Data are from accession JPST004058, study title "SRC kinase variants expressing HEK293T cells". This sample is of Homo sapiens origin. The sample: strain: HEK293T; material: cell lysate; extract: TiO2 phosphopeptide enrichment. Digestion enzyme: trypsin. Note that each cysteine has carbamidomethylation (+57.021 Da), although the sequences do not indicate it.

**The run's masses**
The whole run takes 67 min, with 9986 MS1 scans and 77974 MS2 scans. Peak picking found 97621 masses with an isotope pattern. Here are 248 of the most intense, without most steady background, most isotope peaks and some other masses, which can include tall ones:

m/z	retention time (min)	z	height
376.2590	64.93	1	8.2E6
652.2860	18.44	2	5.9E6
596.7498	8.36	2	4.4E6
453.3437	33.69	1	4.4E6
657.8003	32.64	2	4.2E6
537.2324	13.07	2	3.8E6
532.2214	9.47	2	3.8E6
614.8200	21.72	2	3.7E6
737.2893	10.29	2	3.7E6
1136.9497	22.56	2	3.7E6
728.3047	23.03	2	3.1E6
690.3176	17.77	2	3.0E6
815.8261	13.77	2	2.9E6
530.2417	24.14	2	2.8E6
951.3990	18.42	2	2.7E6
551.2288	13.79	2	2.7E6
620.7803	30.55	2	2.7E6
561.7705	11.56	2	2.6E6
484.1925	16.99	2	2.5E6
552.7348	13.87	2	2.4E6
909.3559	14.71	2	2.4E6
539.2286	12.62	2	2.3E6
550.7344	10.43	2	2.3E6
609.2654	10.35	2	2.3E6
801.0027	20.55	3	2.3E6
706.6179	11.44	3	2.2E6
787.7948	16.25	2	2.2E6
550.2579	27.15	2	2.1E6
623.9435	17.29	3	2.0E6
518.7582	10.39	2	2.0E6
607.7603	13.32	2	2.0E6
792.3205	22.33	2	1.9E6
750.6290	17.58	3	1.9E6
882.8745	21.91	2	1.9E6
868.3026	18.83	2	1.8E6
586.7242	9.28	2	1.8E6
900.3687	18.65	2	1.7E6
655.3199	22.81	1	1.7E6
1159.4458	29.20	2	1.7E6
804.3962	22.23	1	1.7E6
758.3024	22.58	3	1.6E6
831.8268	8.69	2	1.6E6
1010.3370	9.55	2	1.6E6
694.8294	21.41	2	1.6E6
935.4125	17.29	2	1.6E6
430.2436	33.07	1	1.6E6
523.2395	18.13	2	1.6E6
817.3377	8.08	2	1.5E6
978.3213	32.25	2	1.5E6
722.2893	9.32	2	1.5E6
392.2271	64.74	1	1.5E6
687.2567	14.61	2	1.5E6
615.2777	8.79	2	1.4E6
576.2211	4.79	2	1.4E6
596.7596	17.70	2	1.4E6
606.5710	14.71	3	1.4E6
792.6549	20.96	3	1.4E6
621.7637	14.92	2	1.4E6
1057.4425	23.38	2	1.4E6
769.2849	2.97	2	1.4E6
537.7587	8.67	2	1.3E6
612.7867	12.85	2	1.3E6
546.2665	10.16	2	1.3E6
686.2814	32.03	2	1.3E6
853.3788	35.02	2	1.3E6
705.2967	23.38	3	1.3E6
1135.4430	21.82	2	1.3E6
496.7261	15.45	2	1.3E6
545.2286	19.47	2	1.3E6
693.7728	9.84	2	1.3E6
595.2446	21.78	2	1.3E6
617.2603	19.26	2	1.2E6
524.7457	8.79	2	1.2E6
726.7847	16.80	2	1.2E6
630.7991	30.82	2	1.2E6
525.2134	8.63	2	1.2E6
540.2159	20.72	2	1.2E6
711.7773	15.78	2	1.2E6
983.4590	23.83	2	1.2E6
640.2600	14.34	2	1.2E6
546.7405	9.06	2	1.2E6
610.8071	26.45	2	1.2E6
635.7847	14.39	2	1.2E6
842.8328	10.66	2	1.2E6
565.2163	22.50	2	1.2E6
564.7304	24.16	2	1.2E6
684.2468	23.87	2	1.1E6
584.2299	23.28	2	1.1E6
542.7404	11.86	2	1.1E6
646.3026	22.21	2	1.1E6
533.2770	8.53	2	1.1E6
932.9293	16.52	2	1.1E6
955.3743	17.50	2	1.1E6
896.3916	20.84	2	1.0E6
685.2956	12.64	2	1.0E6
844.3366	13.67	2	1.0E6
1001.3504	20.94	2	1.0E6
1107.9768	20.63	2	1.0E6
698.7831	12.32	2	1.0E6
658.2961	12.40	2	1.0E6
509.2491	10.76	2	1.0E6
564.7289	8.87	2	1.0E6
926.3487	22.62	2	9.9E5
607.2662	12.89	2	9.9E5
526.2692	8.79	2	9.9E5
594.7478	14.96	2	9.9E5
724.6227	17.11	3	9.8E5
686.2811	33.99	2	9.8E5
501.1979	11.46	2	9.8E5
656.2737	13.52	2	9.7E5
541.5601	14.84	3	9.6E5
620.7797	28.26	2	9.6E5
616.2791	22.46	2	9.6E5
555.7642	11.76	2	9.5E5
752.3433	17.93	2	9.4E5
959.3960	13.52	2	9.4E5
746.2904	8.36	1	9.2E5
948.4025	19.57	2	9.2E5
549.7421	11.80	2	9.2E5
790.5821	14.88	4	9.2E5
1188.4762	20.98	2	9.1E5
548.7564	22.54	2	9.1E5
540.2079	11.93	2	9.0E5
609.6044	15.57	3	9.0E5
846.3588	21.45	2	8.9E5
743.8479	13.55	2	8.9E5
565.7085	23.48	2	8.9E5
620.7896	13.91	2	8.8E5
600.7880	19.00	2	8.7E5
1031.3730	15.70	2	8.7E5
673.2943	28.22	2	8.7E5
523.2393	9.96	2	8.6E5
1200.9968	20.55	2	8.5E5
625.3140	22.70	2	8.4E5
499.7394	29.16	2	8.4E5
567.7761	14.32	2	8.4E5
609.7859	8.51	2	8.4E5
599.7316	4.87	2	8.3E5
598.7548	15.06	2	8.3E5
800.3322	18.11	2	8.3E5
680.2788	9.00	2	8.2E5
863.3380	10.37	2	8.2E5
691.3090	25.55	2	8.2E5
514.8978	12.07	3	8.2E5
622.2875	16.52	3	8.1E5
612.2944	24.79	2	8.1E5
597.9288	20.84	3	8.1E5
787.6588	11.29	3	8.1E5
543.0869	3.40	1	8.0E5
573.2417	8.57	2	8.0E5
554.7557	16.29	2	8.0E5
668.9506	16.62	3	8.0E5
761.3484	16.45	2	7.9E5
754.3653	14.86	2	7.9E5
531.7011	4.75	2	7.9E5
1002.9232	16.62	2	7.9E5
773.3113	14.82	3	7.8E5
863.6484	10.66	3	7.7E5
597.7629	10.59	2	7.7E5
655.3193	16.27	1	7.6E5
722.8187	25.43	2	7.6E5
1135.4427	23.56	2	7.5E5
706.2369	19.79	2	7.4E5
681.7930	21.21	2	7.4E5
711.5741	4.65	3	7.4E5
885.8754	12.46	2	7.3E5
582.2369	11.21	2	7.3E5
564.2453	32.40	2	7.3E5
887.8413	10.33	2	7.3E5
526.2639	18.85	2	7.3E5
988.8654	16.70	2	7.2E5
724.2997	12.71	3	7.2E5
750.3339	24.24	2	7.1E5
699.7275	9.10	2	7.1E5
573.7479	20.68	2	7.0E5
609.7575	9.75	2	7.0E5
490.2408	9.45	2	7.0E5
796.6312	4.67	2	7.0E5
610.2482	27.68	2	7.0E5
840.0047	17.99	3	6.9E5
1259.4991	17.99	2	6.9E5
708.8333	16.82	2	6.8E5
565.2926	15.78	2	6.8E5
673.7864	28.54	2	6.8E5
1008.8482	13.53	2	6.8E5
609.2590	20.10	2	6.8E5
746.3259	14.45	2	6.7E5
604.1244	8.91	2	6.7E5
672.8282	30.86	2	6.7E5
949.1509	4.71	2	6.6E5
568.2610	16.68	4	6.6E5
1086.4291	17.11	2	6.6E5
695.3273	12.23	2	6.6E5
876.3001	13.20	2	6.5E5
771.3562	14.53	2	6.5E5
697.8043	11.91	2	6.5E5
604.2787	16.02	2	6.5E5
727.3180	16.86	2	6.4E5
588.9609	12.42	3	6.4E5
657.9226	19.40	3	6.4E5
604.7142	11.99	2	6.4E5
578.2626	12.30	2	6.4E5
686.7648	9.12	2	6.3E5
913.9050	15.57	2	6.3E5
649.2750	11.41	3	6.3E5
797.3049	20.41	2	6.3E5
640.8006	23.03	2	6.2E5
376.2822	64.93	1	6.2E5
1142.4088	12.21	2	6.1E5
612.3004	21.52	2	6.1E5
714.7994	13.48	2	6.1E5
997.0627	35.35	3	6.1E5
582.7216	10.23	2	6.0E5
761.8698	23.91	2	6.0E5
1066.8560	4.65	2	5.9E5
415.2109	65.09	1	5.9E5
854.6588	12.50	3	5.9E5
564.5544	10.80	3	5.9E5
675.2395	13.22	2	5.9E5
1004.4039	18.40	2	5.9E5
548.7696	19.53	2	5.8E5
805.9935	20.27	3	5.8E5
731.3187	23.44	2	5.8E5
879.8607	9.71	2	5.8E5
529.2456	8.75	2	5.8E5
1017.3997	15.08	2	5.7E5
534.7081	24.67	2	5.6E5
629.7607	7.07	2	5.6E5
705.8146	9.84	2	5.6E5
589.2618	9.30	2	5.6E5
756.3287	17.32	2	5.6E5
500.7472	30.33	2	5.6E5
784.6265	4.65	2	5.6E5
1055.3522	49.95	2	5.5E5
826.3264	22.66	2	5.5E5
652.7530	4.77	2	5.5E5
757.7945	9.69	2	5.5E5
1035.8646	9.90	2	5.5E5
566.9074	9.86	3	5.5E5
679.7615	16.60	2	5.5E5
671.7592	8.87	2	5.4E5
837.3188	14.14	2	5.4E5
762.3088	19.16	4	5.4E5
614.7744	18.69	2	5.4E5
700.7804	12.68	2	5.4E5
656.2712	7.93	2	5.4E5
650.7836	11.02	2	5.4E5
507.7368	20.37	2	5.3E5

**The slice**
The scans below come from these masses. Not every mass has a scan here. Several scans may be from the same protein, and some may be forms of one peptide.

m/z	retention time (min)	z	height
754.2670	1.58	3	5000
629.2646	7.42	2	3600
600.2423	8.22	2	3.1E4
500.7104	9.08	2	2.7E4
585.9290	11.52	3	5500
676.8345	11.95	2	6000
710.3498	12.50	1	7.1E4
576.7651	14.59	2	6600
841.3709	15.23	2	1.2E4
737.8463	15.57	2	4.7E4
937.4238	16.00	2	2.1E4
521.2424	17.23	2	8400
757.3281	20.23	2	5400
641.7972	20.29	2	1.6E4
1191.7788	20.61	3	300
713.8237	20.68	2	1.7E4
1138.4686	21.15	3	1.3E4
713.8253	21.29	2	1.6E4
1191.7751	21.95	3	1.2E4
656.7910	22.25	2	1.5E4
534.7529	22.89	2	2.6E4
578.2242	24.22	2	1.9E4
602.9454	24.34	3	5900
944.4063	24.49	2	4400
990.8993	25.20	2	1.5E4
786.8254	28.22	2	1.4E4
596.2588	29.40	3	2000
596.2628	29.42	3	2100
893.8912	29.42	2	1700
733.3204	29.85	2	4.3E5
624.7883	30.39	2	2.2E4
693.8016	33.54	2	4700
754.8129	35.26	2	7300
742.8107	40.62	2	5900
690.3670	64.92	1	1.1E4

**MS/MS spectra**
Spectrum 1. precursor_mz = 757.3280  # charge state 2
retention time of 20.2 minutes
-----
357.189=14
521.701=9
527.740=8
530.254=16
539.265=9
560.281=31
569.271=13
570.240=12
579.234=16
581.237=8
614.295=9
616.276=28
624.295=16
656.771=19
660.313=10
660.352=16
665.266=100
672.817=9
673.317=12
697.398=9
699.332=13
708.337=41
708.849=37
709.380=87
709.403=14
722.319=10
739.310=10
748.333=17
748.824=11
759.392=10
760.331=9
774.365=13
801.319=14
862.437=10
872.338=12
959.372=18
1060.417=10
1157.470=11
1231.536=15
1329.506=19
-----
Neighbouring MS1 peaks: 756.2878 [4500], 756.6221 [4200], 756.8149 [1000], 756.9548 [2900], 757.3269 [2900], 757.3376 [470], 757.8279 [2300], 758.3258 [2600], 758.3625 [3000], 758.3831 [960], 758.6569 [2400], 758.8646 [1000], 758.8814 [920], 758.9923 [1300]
Match: AIN[Deamidated]GPTS[Phospho]ASGDDISK (65%); else other (35%)
Source protein: RNA-binding protein FXR1 (FXR1, P51114), if the peptide is right
Peak labels: 521.70 [y10-H2O++], 530.25 [y11-H3PO4++], 570.24 [y11-H2O++], 579.23 [y11++], 616.28 [y13-H3PO4++], 624.30 [b7-H3PO4], 665.27 [y13++], 672.82 [y14-H3PO4++], 673.32 [y14-H3PO4++ M+1], 708.34 [prec-H3PO4++], 748.33 [prec-H2O++], 748.82 [prec-NH3++], 774.37 [y8-H2O], 959.37 [y9], 1060.42 [y10], 1157.47 [y11], 1231.54 [y13-H3PO4], 1329.51 [y13]

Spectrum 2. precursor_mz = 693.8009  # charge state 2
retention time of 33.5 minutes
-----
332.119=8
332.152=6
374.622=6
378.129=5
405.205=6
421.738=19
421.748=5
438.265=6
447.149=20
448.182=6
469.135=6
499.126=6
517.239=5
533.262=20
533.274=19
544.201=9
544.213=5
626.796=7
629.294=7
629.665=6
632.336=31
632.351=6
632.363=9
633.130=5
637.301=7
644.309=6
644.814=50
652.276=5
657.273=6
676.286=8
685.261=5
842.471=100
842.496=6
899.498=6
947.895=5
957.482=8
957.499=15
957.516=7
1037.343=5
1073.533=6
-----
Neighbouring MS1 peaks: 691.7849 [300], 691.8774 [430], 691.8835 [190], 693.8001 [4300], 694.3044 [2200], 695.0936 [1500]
Match: S[Phospho]FDDPIVQTER (99%)
Source protein: Heat shock 70 kDa protein 4L (HSPA4L, O95757)
Peak labels: 332.12 [b3-H3PO4], 378.13 [FDD internal], 405.21 [y3], 421.74 [y7++], 447.15 [b4-H3PO4], 533.26 [y4], 544.20 [b5-H3PO4], 632.34 [y5], 644.81 [prec-H3PO4++], 842.47 [y7], 957.50 [y8]

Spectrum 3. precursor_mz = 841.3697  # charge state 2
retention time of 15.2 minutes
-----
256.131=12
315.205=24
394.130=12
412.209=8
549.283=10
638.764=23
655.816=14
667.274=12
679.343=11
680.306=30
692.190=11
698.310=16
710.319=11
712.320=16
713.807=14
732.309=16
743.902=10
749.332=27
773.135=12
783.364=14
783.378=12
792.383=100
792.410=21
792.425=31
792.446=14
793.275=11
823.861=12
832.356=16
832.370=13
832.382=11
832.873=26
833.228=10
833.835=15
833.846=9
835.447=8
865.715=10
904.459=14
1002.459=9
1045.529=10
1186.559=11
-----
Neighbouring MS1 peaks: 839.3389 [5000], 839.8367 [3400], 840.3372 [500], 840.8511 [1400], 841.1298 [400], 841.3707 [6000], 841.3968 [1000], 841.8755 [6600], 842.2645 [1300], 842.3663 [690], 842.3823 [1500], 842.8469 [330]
Match: SPAPGAPTRS[Phospho]PST[Phospho]PAK (55%); else SPAPGAPTRS[Phospho]PS[Phospho]TPAK (35%); else other (10%)
Same sequence; the site is what is uncertain.
Source protein: Myb-binding protein 1A (MYBBP1A, Q9BQG0)
Peak labels (best match): 256.13 [b3], 315.21 [y3], 679.34 [b8], 680.31 [y6], 713.81 [y13++], 749.33 [y14++], 792.38 [prec-H3PO4++], 832.37 [prec-H2O++], 835.45 [b9]

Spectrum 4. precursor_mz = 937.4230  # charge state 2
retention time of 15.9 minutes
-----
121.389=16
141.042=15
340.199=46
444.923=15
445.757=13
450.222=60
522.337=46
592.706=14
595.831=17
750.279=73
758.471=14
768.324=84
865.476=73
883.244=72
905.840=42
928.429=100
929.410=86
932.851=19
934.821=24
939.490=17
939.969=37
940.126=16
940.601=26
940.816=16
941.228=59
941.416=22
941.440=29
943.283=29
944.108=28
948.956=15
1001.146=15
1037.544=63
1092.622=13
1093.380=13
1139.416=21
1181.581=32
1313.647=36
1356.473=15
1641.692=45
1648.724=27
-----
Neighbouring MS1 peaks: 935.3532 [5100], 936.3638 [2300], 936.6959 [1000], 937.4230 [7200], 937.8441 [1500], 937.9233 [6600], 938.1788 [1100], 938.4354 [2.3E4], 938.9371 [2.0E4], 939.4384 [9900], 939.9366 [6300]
Match: KPNPLANSNTSGY[Phospho]SESK (85%); else other (15%)
Source protein: E3 ubiquitin-protein ligase TRIP12 (TRIP12, Q14669)
Peak labels: 340.20 [b3], 450.22 [y4], 750.28 [y6], 928.43 [prec-H2O++], 1037.54 [b10], 1139.42 [y10], 1181.58 [b12]

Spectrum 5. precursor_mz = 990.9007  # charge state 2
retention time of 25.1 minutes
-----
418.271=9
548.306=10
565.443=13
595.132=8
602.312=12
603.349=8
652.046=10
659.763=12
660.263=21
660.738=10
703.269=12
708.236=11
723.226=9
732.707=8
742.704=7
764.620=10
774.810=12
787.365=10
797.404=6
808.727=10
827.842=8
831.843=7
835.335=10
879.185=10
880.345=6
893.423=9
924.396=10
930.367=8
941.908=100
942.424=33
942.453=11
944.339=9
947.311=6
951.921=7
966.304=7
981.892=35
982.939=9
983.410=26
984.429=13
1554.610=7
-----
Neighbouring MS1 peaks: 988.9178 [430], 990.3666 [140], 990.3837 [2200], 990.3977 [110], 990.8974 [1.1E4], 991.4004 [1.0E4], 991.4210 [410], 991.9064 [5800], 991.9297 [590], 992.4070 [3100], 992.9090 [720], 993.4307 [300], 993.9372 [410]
Match: TTKS[Phospho]PSDSGY[Phospho]SYETIGK (15%); else TTKS[Phospho]PSDS[Phospho]GYSYETIGK (10%); else TTKS[Phospho]PS[Phospho]DSGYSYETIGK (5%); else T[Phospho]TKS[Phospho]PSDSGYSYETIGK (5%); else other (65%)
Same sequence; the site is what is uncertain.
Source protein: Microtubule-associated protein 1B (MAP1B, P46821), if the peptide is right
Peak labels (best match): 418.27 [y4], 797.40 [y7], 880.35 [b15-H2O++], 941.91 [prec-H3PO4++], 981.89 [prec-H2O++]

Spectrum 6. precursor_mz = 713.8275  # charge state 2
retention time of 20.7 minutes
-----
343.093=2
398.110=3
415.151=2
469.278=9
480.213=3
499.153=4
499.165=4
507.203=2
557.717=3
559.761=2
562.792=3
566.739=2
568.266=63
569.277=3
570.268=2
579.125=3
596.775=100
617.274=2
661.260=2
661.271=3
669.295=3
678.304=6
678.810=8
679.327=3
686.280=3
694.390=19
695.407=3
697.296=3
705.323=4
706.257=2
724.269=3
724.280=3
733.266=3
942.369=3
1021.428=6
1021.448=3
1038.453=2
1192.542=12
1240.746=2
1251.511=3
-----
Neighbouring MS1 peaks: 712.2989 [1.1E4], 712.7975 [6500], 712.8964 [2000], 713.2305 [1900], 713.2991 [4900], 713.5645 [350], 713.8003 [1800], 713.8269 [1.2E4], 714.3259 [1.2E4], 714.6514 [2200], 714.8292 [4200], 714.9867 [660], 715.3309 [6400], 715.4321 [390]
Match: AYGPY[Phospho]TPQPQPK (95%)
Source protein: Forkhead box protein C1 (FOXC1, Q12948)
Peak labels: 398.11 [GPY[Phospho] internal], 469.28 [y4], 568.27 [y9++], 596.78 [y10++], 669.30 [y11-H2O++], 678.30 [y11++], 678.81 [y11++ M+1], 694.39 [y6], 705.32 [prec-NH3++], 733.27 [b6], 1021.45 [y8-NH3], 1038.45 [y8], 1192.54 [y10]

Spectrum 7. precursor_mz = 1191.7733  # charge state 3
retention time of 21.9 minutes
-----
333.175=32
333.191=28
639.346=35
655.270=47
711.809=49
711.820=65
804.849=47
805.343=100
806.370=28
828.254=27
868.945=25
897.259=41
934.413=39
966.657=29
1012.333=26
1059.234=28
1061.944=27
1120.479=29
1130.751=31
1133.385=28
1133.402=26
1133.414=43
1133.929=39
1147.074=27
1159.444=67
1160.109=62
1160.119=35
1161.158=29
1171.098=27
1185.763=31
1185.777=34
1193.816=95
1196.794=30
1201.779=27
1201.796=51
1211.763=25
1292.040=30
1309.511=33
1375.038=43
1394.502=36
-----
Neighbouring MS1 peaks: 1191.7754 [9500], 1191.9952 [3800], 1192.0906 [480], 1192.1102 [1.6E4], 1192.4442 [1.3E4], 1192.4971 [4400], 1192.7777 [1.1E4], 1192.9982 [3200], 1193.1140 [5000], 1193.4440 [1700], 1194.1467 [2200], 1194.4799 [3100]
Match: EGGGDSS[Phospho]ASS[Phospho]PTEEEQEQGEIGACSDEGTAQEGK (15%); else EGGGDS[Phospho]SASS[Phospho]PTEEEQEQGEIGACSDEGTAQEGK (15%); else EGGGDSSAS[Phospho]S[Phospho]PTEEEQEQGEIGACSDEGTAQEGK (15%); else other (55%)
Same sequence; the site is what is uncertain.
Source protein: MARCKS-related protein (MARCKSL1, P49006), if the peptide is right
Peak labels (best match): 333.18 [y3], 655.27 [y13++], 711.81 [y14++], 804.85 [y16++], 828.25 [b9], 897.26 [b10-H3PO4], 934.41 [y9], 1061.94 [y20++], 1185.76 [prec-H2O+++], 1309.51 [y13]

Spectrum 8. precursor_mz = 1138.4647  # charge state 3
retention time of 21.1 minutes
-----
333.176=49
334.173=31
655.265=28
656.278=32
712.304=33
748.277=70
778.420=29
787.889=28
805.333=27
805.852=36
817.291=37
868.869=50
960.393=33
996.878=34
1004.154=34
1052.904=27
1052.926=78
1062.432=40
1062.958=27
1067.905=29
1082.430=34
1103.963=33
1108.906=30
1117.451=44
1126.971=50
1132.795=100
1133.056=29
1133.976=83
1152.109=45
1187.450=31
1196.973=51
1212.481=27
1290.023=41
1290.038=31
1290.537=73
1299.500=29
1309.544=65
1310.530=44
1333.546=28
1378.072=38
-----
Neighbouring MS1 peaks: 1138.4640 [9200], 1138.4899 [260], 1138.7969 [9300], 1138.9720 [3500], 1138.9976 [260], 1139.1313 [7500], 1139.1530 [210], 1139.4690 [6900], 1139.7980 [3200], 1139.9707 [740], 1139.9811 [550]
Match: EGGGDSSASSPTEEEQEQGEIGACSDEGTAQEGK (60%); else other (40%)
Source protein: MARCKS-related protein (MARCKSL1, P49006), if the peptide is right
Peak labels: 333.18 [y3], 655.27 [y13++], 748.28 [b9], 817.29 [b10-H2O], 868.87 [y17++], 1052.93 [y20-H2O++], 1117.45 [y21-H2O++], 1132.80 [prec-NH3+++], 1290.04 [y24++], 1290.54 [y24++ M+1], 1309.54 [y13], 1333.55 [y25++]

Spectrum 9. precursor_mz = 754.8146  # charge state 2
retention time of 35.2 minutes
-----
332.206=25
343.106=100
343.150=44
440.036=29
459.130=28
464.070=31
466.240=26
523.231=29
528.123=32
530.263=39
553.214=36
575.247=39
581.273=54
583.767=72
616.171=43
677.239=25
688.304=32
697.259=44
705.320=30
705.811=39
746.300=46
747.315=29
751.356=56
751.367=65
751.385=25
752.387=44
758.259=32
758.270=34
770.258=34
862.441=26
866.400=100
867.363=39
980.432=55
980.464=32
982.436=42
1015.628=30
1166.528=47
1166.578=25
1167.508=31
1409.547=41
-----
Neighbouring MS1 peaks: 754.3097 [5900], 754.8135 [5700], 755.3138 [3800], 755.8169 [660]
Match: VY[Phospho]WNDGLDQYR (99%)
Source protein: Bifunctional 3'-phosphoadenosine 5'-phosphosulfate synthase 1 (PAPSS1, O43252)
Peak labels: 343.11 [b2], 466.24 [y3], 575.25 [y9-NH3++], 581.27 [y4], 583.77 [y9++], 746.30 [prec-NH3++], 751.37 [y6], 758.26 [b5], 866.40 [y7], 980.43 [y8], 1166.53 [y9], 1409.55 [y10]

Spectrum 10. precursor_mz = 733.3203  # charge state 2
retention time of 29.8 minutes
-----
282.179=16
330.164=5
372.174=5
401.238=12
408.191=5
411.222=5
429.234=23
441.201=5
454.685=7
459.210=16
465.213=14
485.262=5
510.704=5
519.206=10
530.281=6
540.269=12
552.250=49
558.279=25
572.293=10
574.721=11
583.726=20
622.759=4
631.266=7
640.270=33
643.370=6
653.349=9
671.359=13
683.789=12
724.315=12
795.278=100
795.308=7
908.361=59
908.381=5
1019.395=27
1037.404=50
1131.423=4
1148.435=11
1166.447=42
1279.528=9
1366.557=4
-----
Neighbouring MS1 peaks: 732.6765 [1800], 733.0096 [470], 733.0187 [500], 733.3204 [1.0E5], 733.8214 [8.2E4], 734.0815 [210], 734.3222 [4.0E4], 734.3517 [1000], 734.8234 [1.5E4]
Match: VSLEEIY[Phospho]SGCTK (99%)
Source protein: DnaJ homolog subfamily B member 1 (DNAJB1, P25685) (or a close relative)
Peak labels: 282.18 [b3-H2O], 330.16 [SLE internal], 401.24 [a4], 408.19 [y3], 411.22 [b4-H2O], 429.23 [b4], 454.69 [y7++], 459.21 [SLEE internal], 465.21 [y4], 485.26 [LEEI internal], 519.21 [y8++], 530.28 [a5], 540.27 [b5-H2O], 552.25 [y5], 558.28 [b5], 574.72 [y9-H2O++], 583.73 [y9++], 631.27 [y10-H2O++], 640.27 [y10++], 643.37 [a6], 653.35 [b6-H2O], 671.36 [b6], 683.79 [y11++], 724.32 [prec-H2O++], 795.28 [y6], 908.36 [y7], 1019.40 [y8-H2O], 1037.40 [y8], 1148.44 [y9-H2O], 1166.45 [y9], 1279.53 [y10], 1366.56 [y11]

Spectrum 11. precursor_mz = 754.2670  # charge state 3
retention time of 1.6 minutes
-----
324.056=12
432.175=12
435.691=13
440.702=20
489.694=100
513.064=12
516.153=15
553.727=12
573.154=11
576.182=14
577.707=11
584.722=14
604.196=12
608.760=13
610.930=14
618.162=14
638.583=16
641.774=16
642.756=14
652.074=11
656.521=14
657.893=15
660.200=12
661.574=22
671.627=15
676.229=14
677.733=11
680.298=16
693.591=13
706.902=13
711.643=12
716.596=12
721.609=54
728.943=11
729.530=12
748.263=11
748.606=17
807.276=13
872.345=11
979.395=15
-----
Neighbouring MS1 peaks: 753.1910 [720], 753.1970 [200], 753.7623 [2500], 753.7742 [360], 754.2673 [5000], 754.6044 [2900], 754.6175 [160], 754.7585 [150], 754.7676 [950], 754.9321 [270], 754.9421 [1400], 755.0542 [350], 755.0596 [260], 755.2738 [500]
Match: unidentified

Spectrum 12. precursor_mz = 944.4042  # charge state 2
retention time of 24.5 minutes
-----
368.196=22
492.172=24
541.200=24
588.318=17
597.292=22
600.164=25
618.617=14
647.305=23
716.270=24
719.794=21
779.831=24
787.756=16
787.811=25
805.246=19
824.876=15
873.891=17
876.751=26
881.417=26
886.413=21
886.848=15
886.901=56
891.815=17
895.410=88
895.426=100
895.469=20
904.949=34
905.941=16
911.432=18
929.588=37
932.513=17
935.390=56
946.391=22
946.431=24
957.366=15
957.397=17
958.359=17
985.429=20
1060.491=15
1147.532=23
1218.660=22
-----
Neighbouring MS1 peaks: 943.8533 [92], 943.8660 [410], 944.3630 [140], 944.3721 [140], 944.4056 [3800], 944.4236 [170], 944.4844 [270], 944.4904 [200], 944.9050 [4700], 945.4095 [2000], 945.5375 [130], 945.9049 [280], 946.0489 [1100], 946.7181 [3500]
Match: KSS[Phospho]TGEASENGLEDIDR (35%); else KS[Phospho]STGEASENGLEDIDR (30%); else KSST[Phospho]GEASENGLEDIDR (15%); else other (20%)
Same sequence; the site is what is uncertain.
Source protein: Ribosome quality control complex subunit TCF25 (TCF25, Q9BQ70)
Peak labels (best match): 541.20 [b5], 647.31 [y5], 895.41 [prec-H3PO4++], 957.37 [b9], 1060.49 [y9], 1147.53 [y10]

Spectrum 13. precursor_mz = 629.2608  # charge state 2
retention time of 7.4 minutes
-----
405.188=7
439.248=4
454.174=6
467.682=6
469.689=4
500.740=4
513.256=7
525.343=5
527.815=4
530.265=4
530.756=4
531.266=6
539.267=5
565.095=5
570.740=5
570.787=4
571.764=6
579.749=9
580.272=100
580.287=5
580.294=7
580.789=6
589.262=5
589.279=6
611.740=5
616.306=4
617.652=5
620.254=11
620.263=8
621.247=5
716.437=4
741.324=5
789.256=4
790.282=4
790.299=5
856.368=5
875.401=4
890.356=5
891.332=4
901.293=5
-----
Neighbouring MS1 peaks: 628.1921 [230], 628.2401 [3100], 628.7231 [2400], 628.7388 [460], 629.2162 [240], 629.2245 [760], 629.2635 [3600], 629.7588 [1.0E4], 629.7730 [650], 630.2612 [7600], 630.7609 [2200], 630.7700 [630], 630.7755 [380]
Match: LRSGS[Phospho]DEEER (75%); else LRS[Phospho]GSDEEER (15%)
Same sequence; the site is what is uncertain.
Source protein: Lateral signaling target protein 2 homolog (ZFYVE28, Q9HCC9)
Peak labels (best match): 580.27 [prec-H3PO4++], 620.25 [prec-H2O++], 856.37 [b8-H3PO4], 890.36 [y8-H3PO4], 901.29 [y7]

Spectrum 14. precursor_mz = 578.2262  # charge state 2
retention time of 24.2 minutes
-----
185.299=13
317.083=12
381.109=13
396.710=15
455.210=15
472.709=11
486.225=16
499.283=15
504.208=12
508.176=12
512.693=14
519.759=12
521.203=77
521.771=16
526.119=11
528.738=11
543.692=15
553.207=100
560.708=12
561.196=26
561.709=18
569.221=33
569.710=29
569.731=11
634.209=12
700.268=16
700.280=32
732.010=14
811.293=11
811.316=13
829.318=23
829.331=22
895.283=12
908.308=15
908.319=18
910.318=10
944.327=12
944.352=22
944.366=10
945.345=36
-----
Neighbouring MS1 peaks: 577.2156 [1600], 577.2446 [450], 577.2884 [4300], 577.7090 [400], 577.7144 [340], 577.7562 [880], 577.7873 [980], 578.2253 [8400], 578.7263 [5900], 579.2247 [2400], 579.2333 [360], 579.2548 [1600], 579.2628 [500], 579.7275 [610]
Match: NPDEFYY[Phospho]K (55%); else NPDEFY[Phospho]YK (40%)
Same sequence; the site is what is uncertain.
Source protein: Probable U3 small nucleolar RNA-associated protein 11 (UTP11, Q9Y3A2)
Peak labels (best match): 512.69 [y7-NH3++], 521.20 [y7++], 553.21 [y3], 569.22 [prec-H2O++], 569.71 [prec-NH3++], 700.28 [y4], 829.32 [y5], 944.35 [y6]

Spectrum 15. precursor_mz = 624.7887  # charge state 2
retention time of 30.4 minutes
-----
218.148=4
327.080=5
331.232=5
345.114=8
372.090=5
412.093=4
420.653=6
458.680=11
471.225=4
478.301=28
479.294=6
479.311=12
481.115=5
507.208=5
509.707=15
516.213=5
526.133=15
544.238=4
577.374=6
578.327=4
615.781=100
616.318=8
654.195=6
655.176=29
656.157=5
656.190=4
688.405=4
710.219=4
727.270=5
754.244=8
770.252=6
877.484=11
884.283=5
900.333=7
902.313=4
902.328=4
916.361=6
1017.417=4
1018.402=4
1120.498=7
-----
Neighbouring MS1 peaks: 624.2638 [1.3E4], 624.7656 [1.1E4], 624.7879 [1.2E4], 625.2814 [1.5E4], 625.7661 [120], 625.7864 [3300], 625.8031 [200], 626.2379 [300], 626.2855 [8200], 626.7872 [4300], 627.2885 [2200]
Match: QY[Phospho]GNEVFLAK (99%)
Source protein: T-complex protein 1 subunit theta (CCT8, P50990)
Peak labels: 218.15 [y2], 331.23 [y3], 372.09 [b2], 412.09 [b3-NH3], 478.30 [y4], 526.13 [b4-NH3], 577.37 [y5], 615.78 [prec-H2O++], 654.20 [b5-H2O], 655.18 [b5-NH3], 688.41 [y6-H2O], 754.24 [b6-NH3], 877.48 [y8], 900.33 [b7-H2O], 1120.50 [y9]

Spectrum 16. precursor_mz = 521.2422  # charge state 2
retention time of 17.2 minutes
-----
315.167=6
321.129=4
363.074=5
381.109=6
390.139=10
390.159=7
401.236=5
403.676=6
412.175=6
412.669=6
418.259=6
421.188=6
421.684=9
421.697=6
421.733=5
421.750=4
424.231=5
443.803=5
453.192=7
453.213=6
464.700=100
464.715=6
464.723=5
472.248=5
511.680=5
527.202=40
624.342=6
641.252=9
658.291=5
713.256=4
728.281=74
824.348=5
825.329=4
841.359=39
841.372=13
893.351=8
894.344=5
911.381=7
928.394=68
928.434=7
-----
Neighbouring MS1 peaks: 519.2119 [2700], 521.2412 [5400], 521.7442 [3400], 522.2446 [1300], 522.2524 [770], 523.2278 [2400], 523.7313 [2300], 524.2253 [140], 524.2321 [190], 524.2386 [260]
Match: ISLSNHY[Phospho]K (99%)
Source protein: Oxysterol-binding protein-related protein 11 (OSBPL11, Q9BXB4)
Peak labels: 315.17 [LSN internal], 321.13 [y4++], 390.14 [y2], 401.24 [b4], 412.18 [y6-H2O++], 412.67 [y6-NH3++], 421.19 [y6++], 464.70 [y7++], 472.25 [prec-H3PO4++], 527.20 [y3], 641.25 [y4], 728.28 [y5], 824.35 [y6-NH3], 841.36 [y6], 911.38 [y7-NH3], 928.39 [y7]

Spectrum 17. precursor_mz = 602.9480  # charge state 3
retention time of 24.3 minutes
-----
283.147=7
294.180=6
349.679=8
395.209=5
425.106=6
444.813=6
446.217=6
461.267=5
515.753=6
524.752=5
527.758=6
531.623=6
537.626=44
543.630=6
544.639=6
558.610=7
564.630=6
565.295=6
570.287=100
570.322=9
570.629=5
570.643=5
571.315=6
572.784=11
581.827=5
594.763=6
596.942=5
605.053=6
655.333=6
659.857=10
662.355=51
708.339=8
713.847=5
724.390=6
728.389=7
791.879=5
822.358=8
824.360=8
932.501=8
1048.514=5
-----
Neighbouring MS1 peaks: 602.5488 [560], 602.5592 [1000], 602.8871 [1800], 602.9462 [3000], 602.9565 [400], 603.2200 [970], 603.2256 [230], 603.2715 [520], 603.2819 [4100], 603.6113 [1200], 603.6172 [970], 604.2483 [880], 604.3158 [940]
Match: RGS[Phospho]VSSVS[Phospho]PKPPSSFK (35%); else RGSVS[Phospho]SVS[Phospho]PKPPSSFK (30%); else RGSVSS[Phospho]VS[Phospho]PKPPSSFK (15%); else other (20%)
Same sequence; the site is what is uncertain.
Source protein: Denticleless protein homolog (DTL, Q9NZJ0), if the peptide is right
Peak labels (best match): 283.15 [y5++], 294.18 [y2], 527.76 [y9++], 565.30 [y5], 570.29 [prec-H3PO4+++], 572.78 [b11-H3PO4++], 596.94 [prec-H2O+++], 662.36 [y6], 708.34 [b14-H3PO4++], 713.85 [y13++], 822.36 [b8-H3PO4]

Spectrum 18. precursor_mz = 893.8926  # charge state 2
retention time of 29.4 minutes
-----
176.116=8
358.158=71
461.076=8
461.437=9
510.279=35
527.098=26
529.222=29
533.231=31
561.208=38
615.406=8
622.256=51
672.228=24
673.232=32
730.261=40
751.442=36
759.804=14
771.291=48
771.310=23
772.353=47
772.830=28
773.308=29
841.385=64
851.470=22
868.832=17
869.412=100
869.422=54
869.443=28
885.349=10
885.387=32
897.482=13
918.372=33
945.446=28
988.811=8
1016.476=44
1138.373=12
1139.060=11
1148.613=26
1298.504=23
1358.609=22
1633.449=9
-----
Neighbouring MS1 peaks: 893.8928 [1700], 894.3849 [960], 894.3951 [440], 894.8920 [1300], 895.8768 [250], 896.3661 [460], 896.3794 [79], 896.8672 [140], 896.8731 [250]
Match: LEDAY[Phospho]VFPGDGASHTK (90%)
Source protein: DNA-directed RNA polymerase III subunit RPC8 (POLR3H, Q9Y535)
Peak labels: 358.16 [b3], 561.21 [AY[Phospho]VF internal], 672.23 [b5], 771.29 [b6], 772.35 [y8], 772.83 [y14++], 869.41 [y9], 885.39 [prec-NH3++], 918.37 [b7], 1016.48 [y10]

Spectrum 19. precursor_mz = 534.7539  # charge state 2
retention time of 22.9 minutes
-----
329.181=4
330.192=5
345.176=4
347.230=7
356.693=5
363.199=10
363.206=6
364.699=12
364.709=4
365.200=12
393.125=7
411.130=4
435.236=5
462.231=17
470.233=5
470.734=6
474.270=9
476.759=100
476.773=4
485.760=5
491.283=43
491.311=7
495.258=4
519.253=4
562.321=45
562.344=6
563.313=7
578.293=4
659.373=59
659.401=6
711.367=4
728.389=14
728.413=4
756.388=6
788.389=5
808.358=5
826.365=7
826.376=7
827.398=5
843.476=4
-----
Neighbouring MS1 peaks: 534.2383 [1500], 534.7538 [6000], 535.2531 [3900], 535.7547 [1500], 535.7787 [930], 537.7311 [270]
Match: ELS[Phospho]PAGSISK (99%)
Source protein: Poly(A)-specific ribonuclease PARN (PARN, O95453)
Peak labels: 329.18 [AGSI internal], 330.19 [y7++], 345.18 [GSIS internal], 347.23 [y3], 364.70 [y8-H3PO4++], 470.23 [y9++], 485.76 [prec-H3PO4++], 491.28 [y5], 562.32 [y6], 659.37 [y7], 728.39 [y8-H3PO4], 808.36 [y8-H2O], 826.37 [y8]

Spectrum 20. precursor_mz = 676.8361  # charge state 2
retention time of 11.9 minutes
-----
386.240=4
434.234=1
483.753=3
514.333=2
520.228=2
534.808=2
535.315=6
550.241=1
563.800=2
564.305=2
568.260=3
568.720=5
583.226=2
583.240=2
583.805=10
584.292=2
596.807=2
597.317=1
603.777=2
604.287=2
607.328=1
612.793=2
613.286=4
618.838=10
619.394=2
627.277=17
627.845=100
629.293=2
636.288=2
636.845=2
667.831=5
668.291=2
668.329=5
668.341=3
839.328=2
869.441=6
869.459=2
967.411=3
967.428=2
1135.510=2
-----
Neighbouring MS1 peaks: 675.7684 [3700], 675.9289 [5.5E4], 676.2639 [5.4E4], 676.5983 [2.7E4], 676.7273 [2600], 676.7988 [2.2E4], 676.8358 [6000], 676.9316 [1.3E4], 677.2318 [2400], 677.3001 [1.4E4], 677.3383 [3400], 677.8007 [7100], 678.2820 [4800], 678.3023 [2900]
Match: ADS[Phospho]RESLKPAAK (60%); else ADSRES[Phospho]LKPAAK (40%)
Same sequence; the site is what is uncertain.
Source protein: Microtubule-associated protein 1B (MAP1B, P46821)
Peak labels (best match): 386.24 [y4], 483.75 [b9-H3PO4++], 514.33 [y5], 534.81 [y10-H3PO4++], 568.26 [b10++], 583.81 [y10++], 603.78 [b11++], 627.85 [prec-H3PO4++], 667.83 [prec-H2O++], 668.33 [prec-H2O++ M+1], 839.33 [b7], 869.44 [b8-H3PO4], 967.43 [b8], 1135.51 [b10]

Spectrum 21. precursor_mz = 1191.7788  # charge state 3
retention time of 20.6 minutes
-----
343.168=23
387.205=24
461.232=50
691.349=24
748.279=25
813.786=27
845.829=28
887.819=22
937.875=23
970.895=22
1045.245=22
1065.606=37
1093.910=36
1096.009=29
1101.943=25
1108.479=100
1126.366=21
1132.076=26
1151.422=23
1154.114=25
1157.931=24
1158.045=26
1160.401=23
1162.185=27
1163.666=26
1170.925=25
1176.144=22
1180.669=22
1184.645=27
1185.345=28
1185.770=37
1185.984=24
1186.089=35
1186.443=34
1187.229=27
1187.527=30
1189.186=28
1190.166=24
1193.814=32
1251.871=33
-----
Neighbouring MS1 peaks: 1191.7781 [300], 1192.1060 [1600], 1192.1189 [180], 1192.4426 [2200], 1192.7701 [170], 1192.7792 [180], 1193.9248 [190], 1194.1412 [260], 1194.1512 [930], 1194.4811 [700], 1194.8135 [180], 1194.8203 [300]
Match: EGGGDSSASS[Phospho]PTEEEQEQGEIGACS[Phospho]DEGTAQEGK (30%); else EGGGDSSASS[Phospho]PTEEEQEQGEIGACSDEGT[Phospho]AQEGK (10%); else other (60%)
Same sequence; the site is what is uncertain.
Source protein: MARCKS-related protein (MARCKSL1, P49006), if the peptide is right
Peak labels (best match): 461.23 [y4], 748.28 [b9], 1101.94 [y20++], 1157.93 [y21-NH3++], 1185.77 [prec-H2O+++], 1186.09 [prec-NH3+++]

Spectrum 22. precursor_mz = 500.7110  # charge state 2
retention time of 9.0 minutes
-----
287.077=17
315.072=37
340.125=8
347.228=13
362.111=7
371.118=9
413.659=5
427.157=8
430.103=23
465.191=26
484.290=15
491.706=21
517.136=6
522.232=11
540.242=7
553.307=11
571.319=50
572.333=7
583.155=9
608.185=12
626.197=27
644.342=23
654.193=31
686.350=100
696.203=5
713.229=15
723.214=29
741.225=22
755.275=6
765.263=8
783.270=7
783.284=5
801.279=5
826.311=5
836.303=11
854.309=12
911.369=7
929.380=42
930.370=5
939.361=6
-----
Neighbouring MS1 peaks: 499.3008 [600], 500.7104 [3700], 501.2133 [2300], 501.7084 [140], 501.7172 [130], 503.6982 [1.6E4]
Match: AY[Phospho]DSHSLK (99%)
Source protein: ATP-dependent RNA helicase DDX18 (DDX18, Q9NVP1)
Peak labels: 287.08 [a2], 315.07 [b2], 340.13 [DSH internal], 347.23 [y3], 362.11 [b6-H2O++], 371.12 [b6++], 427.16 [DSHS internal], 430.10 [b3], 465.19 [y7++], 484.29 [y4], 491.71 [prec-H2O++], 517.14 [b4], 553.31 [y5-H2O], 571.32 [y5], 583.16 [Y[Phospho]DSH internal], 626.20 [a5], 654.19 [b5], 686.35 [y6], 713.23 [a6], 723.21 [b6-H2O], 741.23 [b6], 826.31 [a7], 836.30 [b7-H2O], 854.31 [b7], 911.37 [y7-H2O], 929.38 [y7]

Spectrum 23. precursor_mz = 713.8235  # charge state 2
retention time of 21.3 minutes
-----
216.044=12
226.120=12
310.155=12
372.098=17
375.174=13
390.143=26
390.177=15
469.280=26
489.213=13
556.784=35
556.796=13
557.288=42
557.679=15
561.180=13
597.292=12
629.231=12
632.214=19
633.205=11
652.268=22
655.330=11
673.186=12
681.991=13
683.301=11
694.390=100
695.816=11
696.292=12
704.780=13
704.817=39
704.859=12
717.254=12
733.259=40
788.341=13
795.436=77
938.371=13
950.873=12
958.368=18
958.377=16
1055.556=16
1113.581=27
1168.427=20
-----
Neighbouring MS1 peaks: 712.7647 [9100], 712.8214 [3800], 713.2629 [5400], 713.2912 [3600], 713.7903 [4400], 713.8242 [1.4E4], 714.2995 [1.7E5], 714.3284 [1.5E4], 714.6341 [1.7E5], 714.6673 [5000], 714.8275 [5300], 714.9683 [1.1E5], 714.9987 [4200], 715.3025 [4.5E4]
The same precursor as scan 6. A modification may sit on another residue here, which would move the fragments between the two sites. Recurring here: that scan's b6, y4 and y6.
Match: AY[Phospho]GPYTPQPQPK (90%)
Source protein: Forkhead box protein C1 (FOXC1, Q12948)
Peak labels: 216.04 [imm. Y(ph)], 226.12 [PQ internal], 372.10 [b3], 469.28 [y4], 556.80 [y10++], 561.18 [Y[Phospho]GPY internal], 632.21 [b5], 694.39 [y6], 704.82 [prec-H2O++], 733.26 [b6], 795.44 [y7], 958.37 [b8], 1055.56 [y9]

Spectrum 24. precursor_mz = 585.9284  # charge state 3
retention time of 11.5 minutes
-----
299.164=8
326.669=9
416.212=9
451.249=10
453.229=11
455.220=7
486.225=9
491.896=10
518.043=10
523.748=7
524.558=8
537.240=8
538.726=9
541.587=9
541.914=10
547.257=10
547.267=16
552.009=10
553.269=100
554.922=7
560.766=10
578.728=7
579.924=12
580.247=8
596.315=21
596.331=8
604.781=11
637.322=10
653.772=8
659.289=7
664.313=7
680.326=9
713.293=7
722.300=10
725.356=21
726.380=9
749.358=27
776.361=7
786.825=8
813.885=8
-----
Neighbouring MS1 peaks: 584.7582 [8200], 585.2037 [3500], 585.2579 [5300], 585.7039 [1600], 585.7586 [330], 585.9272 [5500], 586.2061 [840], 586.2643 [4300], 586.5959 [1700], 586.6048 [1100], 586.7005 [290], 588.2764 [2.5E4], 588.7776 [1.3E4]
Match: ALQHTES[Phospho]PSETNKPH (75%); else ALQHTESPS[Phospho]ETNKPH (5%); else other (20%)
Same sequence; the site is what is uncertain.
Source protein: E3 ubiquitin-protein ligase TRIP12 (TRIP12, Q14669), if the peptide is right
Peak labels (best match): 455.22 [y8++], 524.56 [y13+++], 538.73 [y9++], 553.27 [prec-H3PO4+++], 579.92 [prec-H2O+++], 580.25 [prec-NH3+++], 596.32 [y5], 604.78 [y11-H3PO4++], 653.77 [y11++], 680.33 [b6], 713.29 [y12-H2O++], 722.30 [y12++], 725.36 [y6], 749.36 [b7-H3PO4]

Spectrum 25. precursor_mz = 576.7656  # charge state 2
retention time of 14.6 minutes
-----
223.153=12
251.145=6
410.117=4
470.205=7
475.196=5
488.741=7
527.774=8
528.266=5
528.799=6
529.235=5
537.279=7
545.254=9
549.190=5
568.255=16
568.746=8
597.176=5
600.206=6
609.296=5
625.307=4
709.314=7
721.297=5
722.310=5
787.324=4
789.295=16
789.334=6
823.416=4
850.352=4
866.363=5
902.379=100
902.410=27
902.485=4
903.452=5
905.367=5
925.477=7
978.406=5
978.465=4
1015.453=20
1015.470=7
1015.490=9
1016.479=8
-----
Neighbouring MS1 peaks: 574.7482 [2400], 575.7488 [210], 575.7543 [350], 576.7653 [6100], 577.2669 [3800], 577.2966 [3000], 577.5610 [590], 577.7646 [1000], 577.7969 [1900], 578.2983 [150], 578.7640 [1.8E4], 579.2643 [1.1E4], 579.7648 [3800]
Match: HILY[Phospho]NEQR (99%)
Source protein: Signal transducer and activator of transcription 5A (STAT5A, P42229) (or a close relative)
Peak labels: 223.15 [a2], 470.21 [ILY[Phospho] internal], 527.77 [prec-H3PO4++], 529.24 [y4-NH3], 568.26 [prec-NH3++], 600.21 [LY[Phospho]NE internal], 721.30 [b5], 789.30 [y5], 850.35 [b6], 902.38 [y6], 978.41 [b7], 1015.45 [y7]

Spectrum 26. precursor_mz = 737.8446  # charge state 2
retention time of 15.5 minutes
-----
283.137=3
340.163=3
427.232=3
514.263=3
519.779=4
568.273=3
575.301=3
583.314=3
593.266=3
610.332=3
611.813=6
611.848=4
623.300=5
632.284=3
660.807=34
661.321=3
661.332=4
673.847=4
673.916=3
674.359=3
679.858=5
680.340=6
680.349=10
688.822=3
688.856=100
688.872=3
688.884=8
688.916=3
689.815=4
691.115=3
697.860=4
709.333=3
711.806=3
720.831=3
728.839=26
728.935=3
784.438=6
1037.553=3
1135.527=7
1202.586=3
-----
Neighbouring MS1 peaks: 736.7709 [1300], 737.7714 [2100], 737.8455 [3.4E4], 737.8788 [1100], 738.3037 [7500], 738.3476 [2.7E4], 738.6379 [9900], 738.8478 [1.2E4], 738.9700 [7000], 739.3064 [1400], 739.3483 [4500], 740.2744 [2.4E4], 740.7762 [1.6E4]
Match: GPGQPSS[Phospho]PQRLDR (90%); else GPGQPS[Phospho]SPQRLDR (5%)
Same sequence; the site is what is uncertain.
Source protein: CD2 antigen cytoplasmic tail-binding protein 2 (CD2BP2, O95400)
Peak labels (best match): 340.16 [b4], 427.23 [y7-H3PO4++], 568.27 [y9++], 583.31 [y10-H3PO4++], 593.27 [b11++], 610.33 [PQRLD internal], 611.81 [y11-H3PO4++], 623.30 [y10-H2O++], 632.28 [y10++], 660.81 [y11++], 688.86 [prec-H3PO4++], 709.33 [y12++], 728.84 [prec-H2O++], 784.44 [y6], 1037.55 [y9-H3PO4], 1135.53 [y9], 1202.59 [b12-H3PO4]

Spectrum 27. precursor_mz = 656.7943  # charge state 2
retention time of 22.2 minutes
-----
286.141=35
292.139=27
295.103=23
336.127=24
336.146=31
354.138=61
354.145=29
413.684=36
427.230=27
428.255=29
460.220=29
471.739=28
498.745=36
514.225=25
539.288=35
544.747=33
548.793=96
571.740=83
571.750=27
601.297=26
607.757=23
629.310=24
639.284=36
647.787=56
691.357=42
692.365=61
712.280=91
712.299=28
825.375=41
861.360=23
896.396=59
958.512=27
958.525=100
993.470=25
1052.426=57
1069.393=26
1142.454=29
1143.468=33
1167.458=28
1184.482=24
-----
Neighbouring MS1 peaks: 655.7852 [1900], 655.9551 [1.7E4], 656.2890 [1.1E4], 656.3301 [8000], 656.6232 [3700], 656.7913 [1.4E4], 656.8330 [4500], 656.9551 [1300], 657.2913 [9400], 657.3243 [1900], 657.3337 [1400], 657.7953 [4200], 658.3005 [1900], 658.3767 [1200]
Match: VADMALHY[Phospho]ANK (99%)
Source protein: T-complex protein 1 subunit theta (CCT8, P50990)
Peak labels: 286.14 [b3], 514.23 [y8++], 571.74 [y9++], 601.30 [b6], 647.79 [prec-H2O++], 712.28 [y5], 825.38 [y6], 896.40 [y7], 1052.43 [b9], 1142.45 [y9], 1143.47 [y9 M+1]

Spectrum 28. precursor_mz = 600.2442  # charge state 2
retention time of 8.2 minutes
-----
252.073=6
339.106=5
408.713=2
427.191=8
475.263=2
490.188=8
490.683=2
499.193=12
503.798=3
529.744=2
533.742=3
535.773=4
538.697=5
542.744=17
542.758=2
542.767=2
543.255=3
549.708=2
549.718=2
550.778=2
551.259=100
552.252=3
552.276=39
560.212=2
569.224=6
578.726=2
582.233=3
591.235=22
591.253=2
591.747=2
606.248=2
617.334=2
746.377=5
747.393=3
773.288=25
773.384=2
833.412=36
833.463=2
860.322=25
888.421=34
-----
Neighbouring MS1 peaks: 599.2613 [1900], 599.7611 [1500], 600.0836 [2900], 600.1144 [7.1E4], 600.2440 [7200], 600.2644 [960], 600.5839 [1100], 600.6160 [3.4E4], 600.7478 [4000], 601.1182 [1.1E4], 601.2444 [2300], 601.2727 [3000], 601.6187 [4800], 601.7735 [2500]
Match: TTHSPY[Phospho]EER (98%)
Source protein: Putative RNA-binding protein 15B (RBM15B, Q8NDT2)
Peak labels: 427.19 [b4], 490.19 [y7-H2O++], 490.68 [y7-NH3++], 499.19 [y7++], 549.72 [y8++], 591.24 [prec-H2O++], 773.29 [y5], 860.32 [y6]

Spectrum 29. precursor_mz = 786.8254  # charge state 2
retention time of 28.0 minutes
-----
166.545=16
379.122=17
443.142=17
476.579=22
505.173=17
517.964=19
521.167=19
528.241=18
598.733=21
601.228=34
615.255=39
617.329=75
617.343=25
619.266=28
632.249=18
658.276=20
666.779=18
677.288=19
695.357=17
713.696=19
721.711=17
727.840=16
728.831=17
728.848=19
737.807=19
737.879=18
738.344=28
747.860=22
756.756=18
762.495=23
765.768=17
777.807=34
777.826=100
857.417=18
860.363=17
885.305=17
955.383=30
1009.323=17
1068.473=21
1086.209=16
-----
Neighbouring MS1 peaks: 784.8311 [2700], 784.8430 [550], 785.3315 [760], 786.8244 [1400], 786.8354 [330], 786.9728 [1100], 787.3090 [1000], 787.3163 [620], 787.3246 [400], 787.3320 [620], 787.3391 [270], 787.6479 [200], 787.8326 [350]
Match: QESCLGNS[Phospho]PPFEK (90%)
Source protein: Poly(ADP-ribose) glycohydrolase (PARG, Q86W56)
Peak labels: 505.17 [b4], 601.23 [b5-NH3], 617.33 [y5], 658.28 [y11++], 777.83 [prec-H2O++], 857.42 [y8-H3PO4], 955.38 [y8], 1068.47 [y9]

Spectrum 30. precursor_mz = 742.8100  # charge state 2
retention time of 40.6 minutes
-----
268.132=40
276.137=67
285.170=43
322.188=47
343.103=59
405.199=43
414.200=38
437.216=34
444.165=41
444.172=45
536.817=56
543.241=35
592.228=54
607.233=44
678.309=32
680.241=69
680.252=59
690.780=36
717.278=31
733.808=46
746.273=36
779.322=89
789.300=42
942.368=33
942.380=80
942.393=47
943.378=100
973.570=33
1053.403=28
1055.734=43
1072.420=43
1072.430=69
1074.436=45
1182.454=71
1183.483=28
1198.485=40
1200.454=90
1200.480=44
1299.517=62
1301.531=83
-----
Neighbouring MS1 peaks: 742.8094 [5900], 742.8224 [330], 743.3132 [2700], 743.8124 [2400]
Match: NAVEEYVY[Phospho]DFR (98%)
Source protein: Heat shock 70 kDa protein 4L (HSPA4L, O95757)
Peak labels: 268.13 [b3-NH3], 322.19 [y2], 414.20 [b4], 437.22 [y3], 543.24 [b5], 592.23 [y8-NH3++], 680.24 [y4], 733.81 [prec-H2O++], 779.32 [y5], 942.38 [y6], 1053.40 [y7-H2O], 1182.45 [y8-H2O], 1200.45 [y8], 1299.52 [y9]

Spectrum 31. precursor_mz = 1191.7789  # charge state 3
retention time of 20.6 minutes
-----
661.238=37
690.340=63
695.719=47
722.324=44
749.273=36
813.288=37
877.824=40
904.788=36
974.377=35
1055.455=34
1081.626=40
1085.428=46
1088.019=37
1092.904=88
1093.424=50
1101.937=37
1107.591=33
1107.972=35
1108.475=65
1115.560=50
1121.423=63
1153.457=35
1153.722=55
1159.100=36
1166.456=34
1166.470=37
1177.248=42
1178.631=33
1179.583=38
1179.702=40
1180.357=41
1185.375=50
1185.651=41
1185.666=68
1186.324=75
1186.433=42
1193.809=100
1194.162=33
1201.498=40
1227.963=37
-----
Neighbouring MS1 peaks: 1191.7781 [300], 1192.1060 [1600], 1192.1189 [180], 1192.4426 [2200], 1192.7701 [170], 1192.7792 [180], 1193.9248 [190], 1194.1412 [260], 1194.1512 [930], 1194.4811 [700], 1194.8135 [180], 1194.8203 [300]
Match: EGGGDSSASS[Phospho]PTEEEQEQGEIGACS[Phospho]DEGTAQEGK (40%); else EGGGDSSAS[Phospho]SPTEEEQEQGEIGACS[Phospho]DEGTAQEGK (5%); else other (55%)
Same sequence; the site is what is uncertain.
Source protein: MARCKS-related protein (MARCKSL1, P49006), if the peptide is right
Peak labels (best match): 661.24 [b8], 690.34 [y7], 1092.90 [y20-H2O++], 1093.42 [y20-NH3++], 1101.94 [y20++], 1159.10 [prec-H3PO4+++], 1166.46 [y21++]

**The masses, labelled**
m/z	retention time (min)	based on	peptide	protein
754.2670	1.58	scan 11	unknown	-
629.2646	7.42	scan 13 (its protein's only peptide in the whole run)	LRSGS[Phospho]DEEER (site uncertain)	ZFYVE28 (rests on one peptide)
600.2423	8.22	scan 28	TTHSPY[Phospho]EER	RBM15B
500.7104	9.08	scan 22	AY[Phospho]DSHSLK	DDX18
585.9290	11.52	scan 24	ALQHTES[Phospho]PSETNKPH (uncertain)	TRIP12, if the peptide is right
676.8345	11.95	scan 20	ADS[Phospho]RESLKPAAK (site uncertain)	MAP1B
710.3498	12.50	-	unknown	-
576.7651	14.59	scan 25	HILY[Phospho]NEQR	STAT5A (or a close relative)
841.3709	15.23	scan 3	SPAPGAPTRS[Phospho]PST[Phospho]PAK (site uncertain)	MYBBP1A
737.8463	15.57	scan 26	GPGQPSS[Phospho]PQRLDR (site uncertain)	CD2BP2
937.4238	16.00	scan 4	KPNPLANSNTSGY[Phospho]SESK	TRIP12
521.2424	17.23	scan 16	ISLSNHY[Phospho]K	OSBPL11
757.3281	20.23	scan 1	AIN[Deamidated]GPTS[Phospho]ASGDDISK (uncertain)	FXR1, if the peptide is right
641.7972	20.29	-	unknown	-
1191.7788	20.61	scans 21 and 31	EGGGDSSASS[Phospho]PTEEEQEQGEIGACS[Phospho]DEGTAQEGK (only a guess)	MARCKSL1, if the peptide is right
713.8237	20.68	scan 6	AYGPY[Phospho]TPQPQPK	FOXC1
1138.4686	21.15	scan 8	EGGGDSSASSPTEEEQEQGEIGACSDEGTAQEGK (uncertain)	MARCKSL1, if the peptide is right
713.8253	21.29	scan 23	AY[Phospho]GPYTPQPQPK	FOXC1
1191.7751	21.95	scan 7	EGGGDSS[Phospho]ASS[Phospho]PTEEEQEQGEIGACSDEGTAQEGK (only a guess)	MARCKSL1, if the peptide is right
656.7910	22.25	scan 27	VADMALHY[Phospho]ANK	CCT8
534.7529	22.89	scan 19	ELS[Phospho]PAGSISK	PARN
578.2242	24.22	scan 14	NPDEFYY[Phospho]K (site uncertain)	UTP11
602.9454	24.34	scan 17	RGS[Phospho]VSSVS[Phospho]PKPPSSFK (only a guess)	DTL, if the peptide is right
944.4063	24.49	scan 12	KSS[Phospho]TGEASENGLEDIDR (site uncertain)	TCF25
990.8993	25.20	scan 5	TTKS[Phospho]PSDSGY[Phospho]SYETIGK (only a guess)	MAP1B, if the peptide is right
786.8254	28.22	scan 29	QESCLGNS[Phospho]PPFEK	PARG
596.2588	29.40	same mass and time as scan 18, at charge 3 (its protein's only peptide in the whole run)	LEDAY[Phospho]VFPGDGASHTK	POLR3H (rests on one peptide)
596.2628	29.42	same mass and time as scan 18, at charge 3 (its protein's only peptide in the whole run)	LEDAY[Phospho]VFPGDGASHTK	POLR3H (rests on one peptide)
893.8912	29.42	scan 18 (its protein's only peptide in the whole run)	LEDAY[Phospho]VFPGDGASHTK	POLR3H (rests on one peptide)
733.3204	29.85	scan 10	VSLEEIY[Phospho]SGCTK	DNAJB1 (or a close relative)
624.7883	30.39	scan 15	QY[Phospho]GNEVFLAK	CCT8
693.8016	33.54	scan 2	S[Phospho]FDDPIVQTER	HSPA4L
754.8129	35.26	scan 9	VY[Phospho]WNDGLDQYR	PAPSS1
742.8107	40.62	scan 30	NAVEEYVY[Phospho]DFR	HSPA4L
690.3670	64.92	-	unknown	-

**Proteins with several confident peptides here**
- Scans 2 and 30: 2 peptides of Heat shock 70 kDa protein 4L (HSPA4L, O95757). These scans cover residues 74-84 and 622-632 of its 839 residues.
- Scans 15 and 27: 2 peptides of T-complex protein 1 subunit theta (CCT8, P50990). These scans cover residues 172-181 and 297-307 of its 548 residues.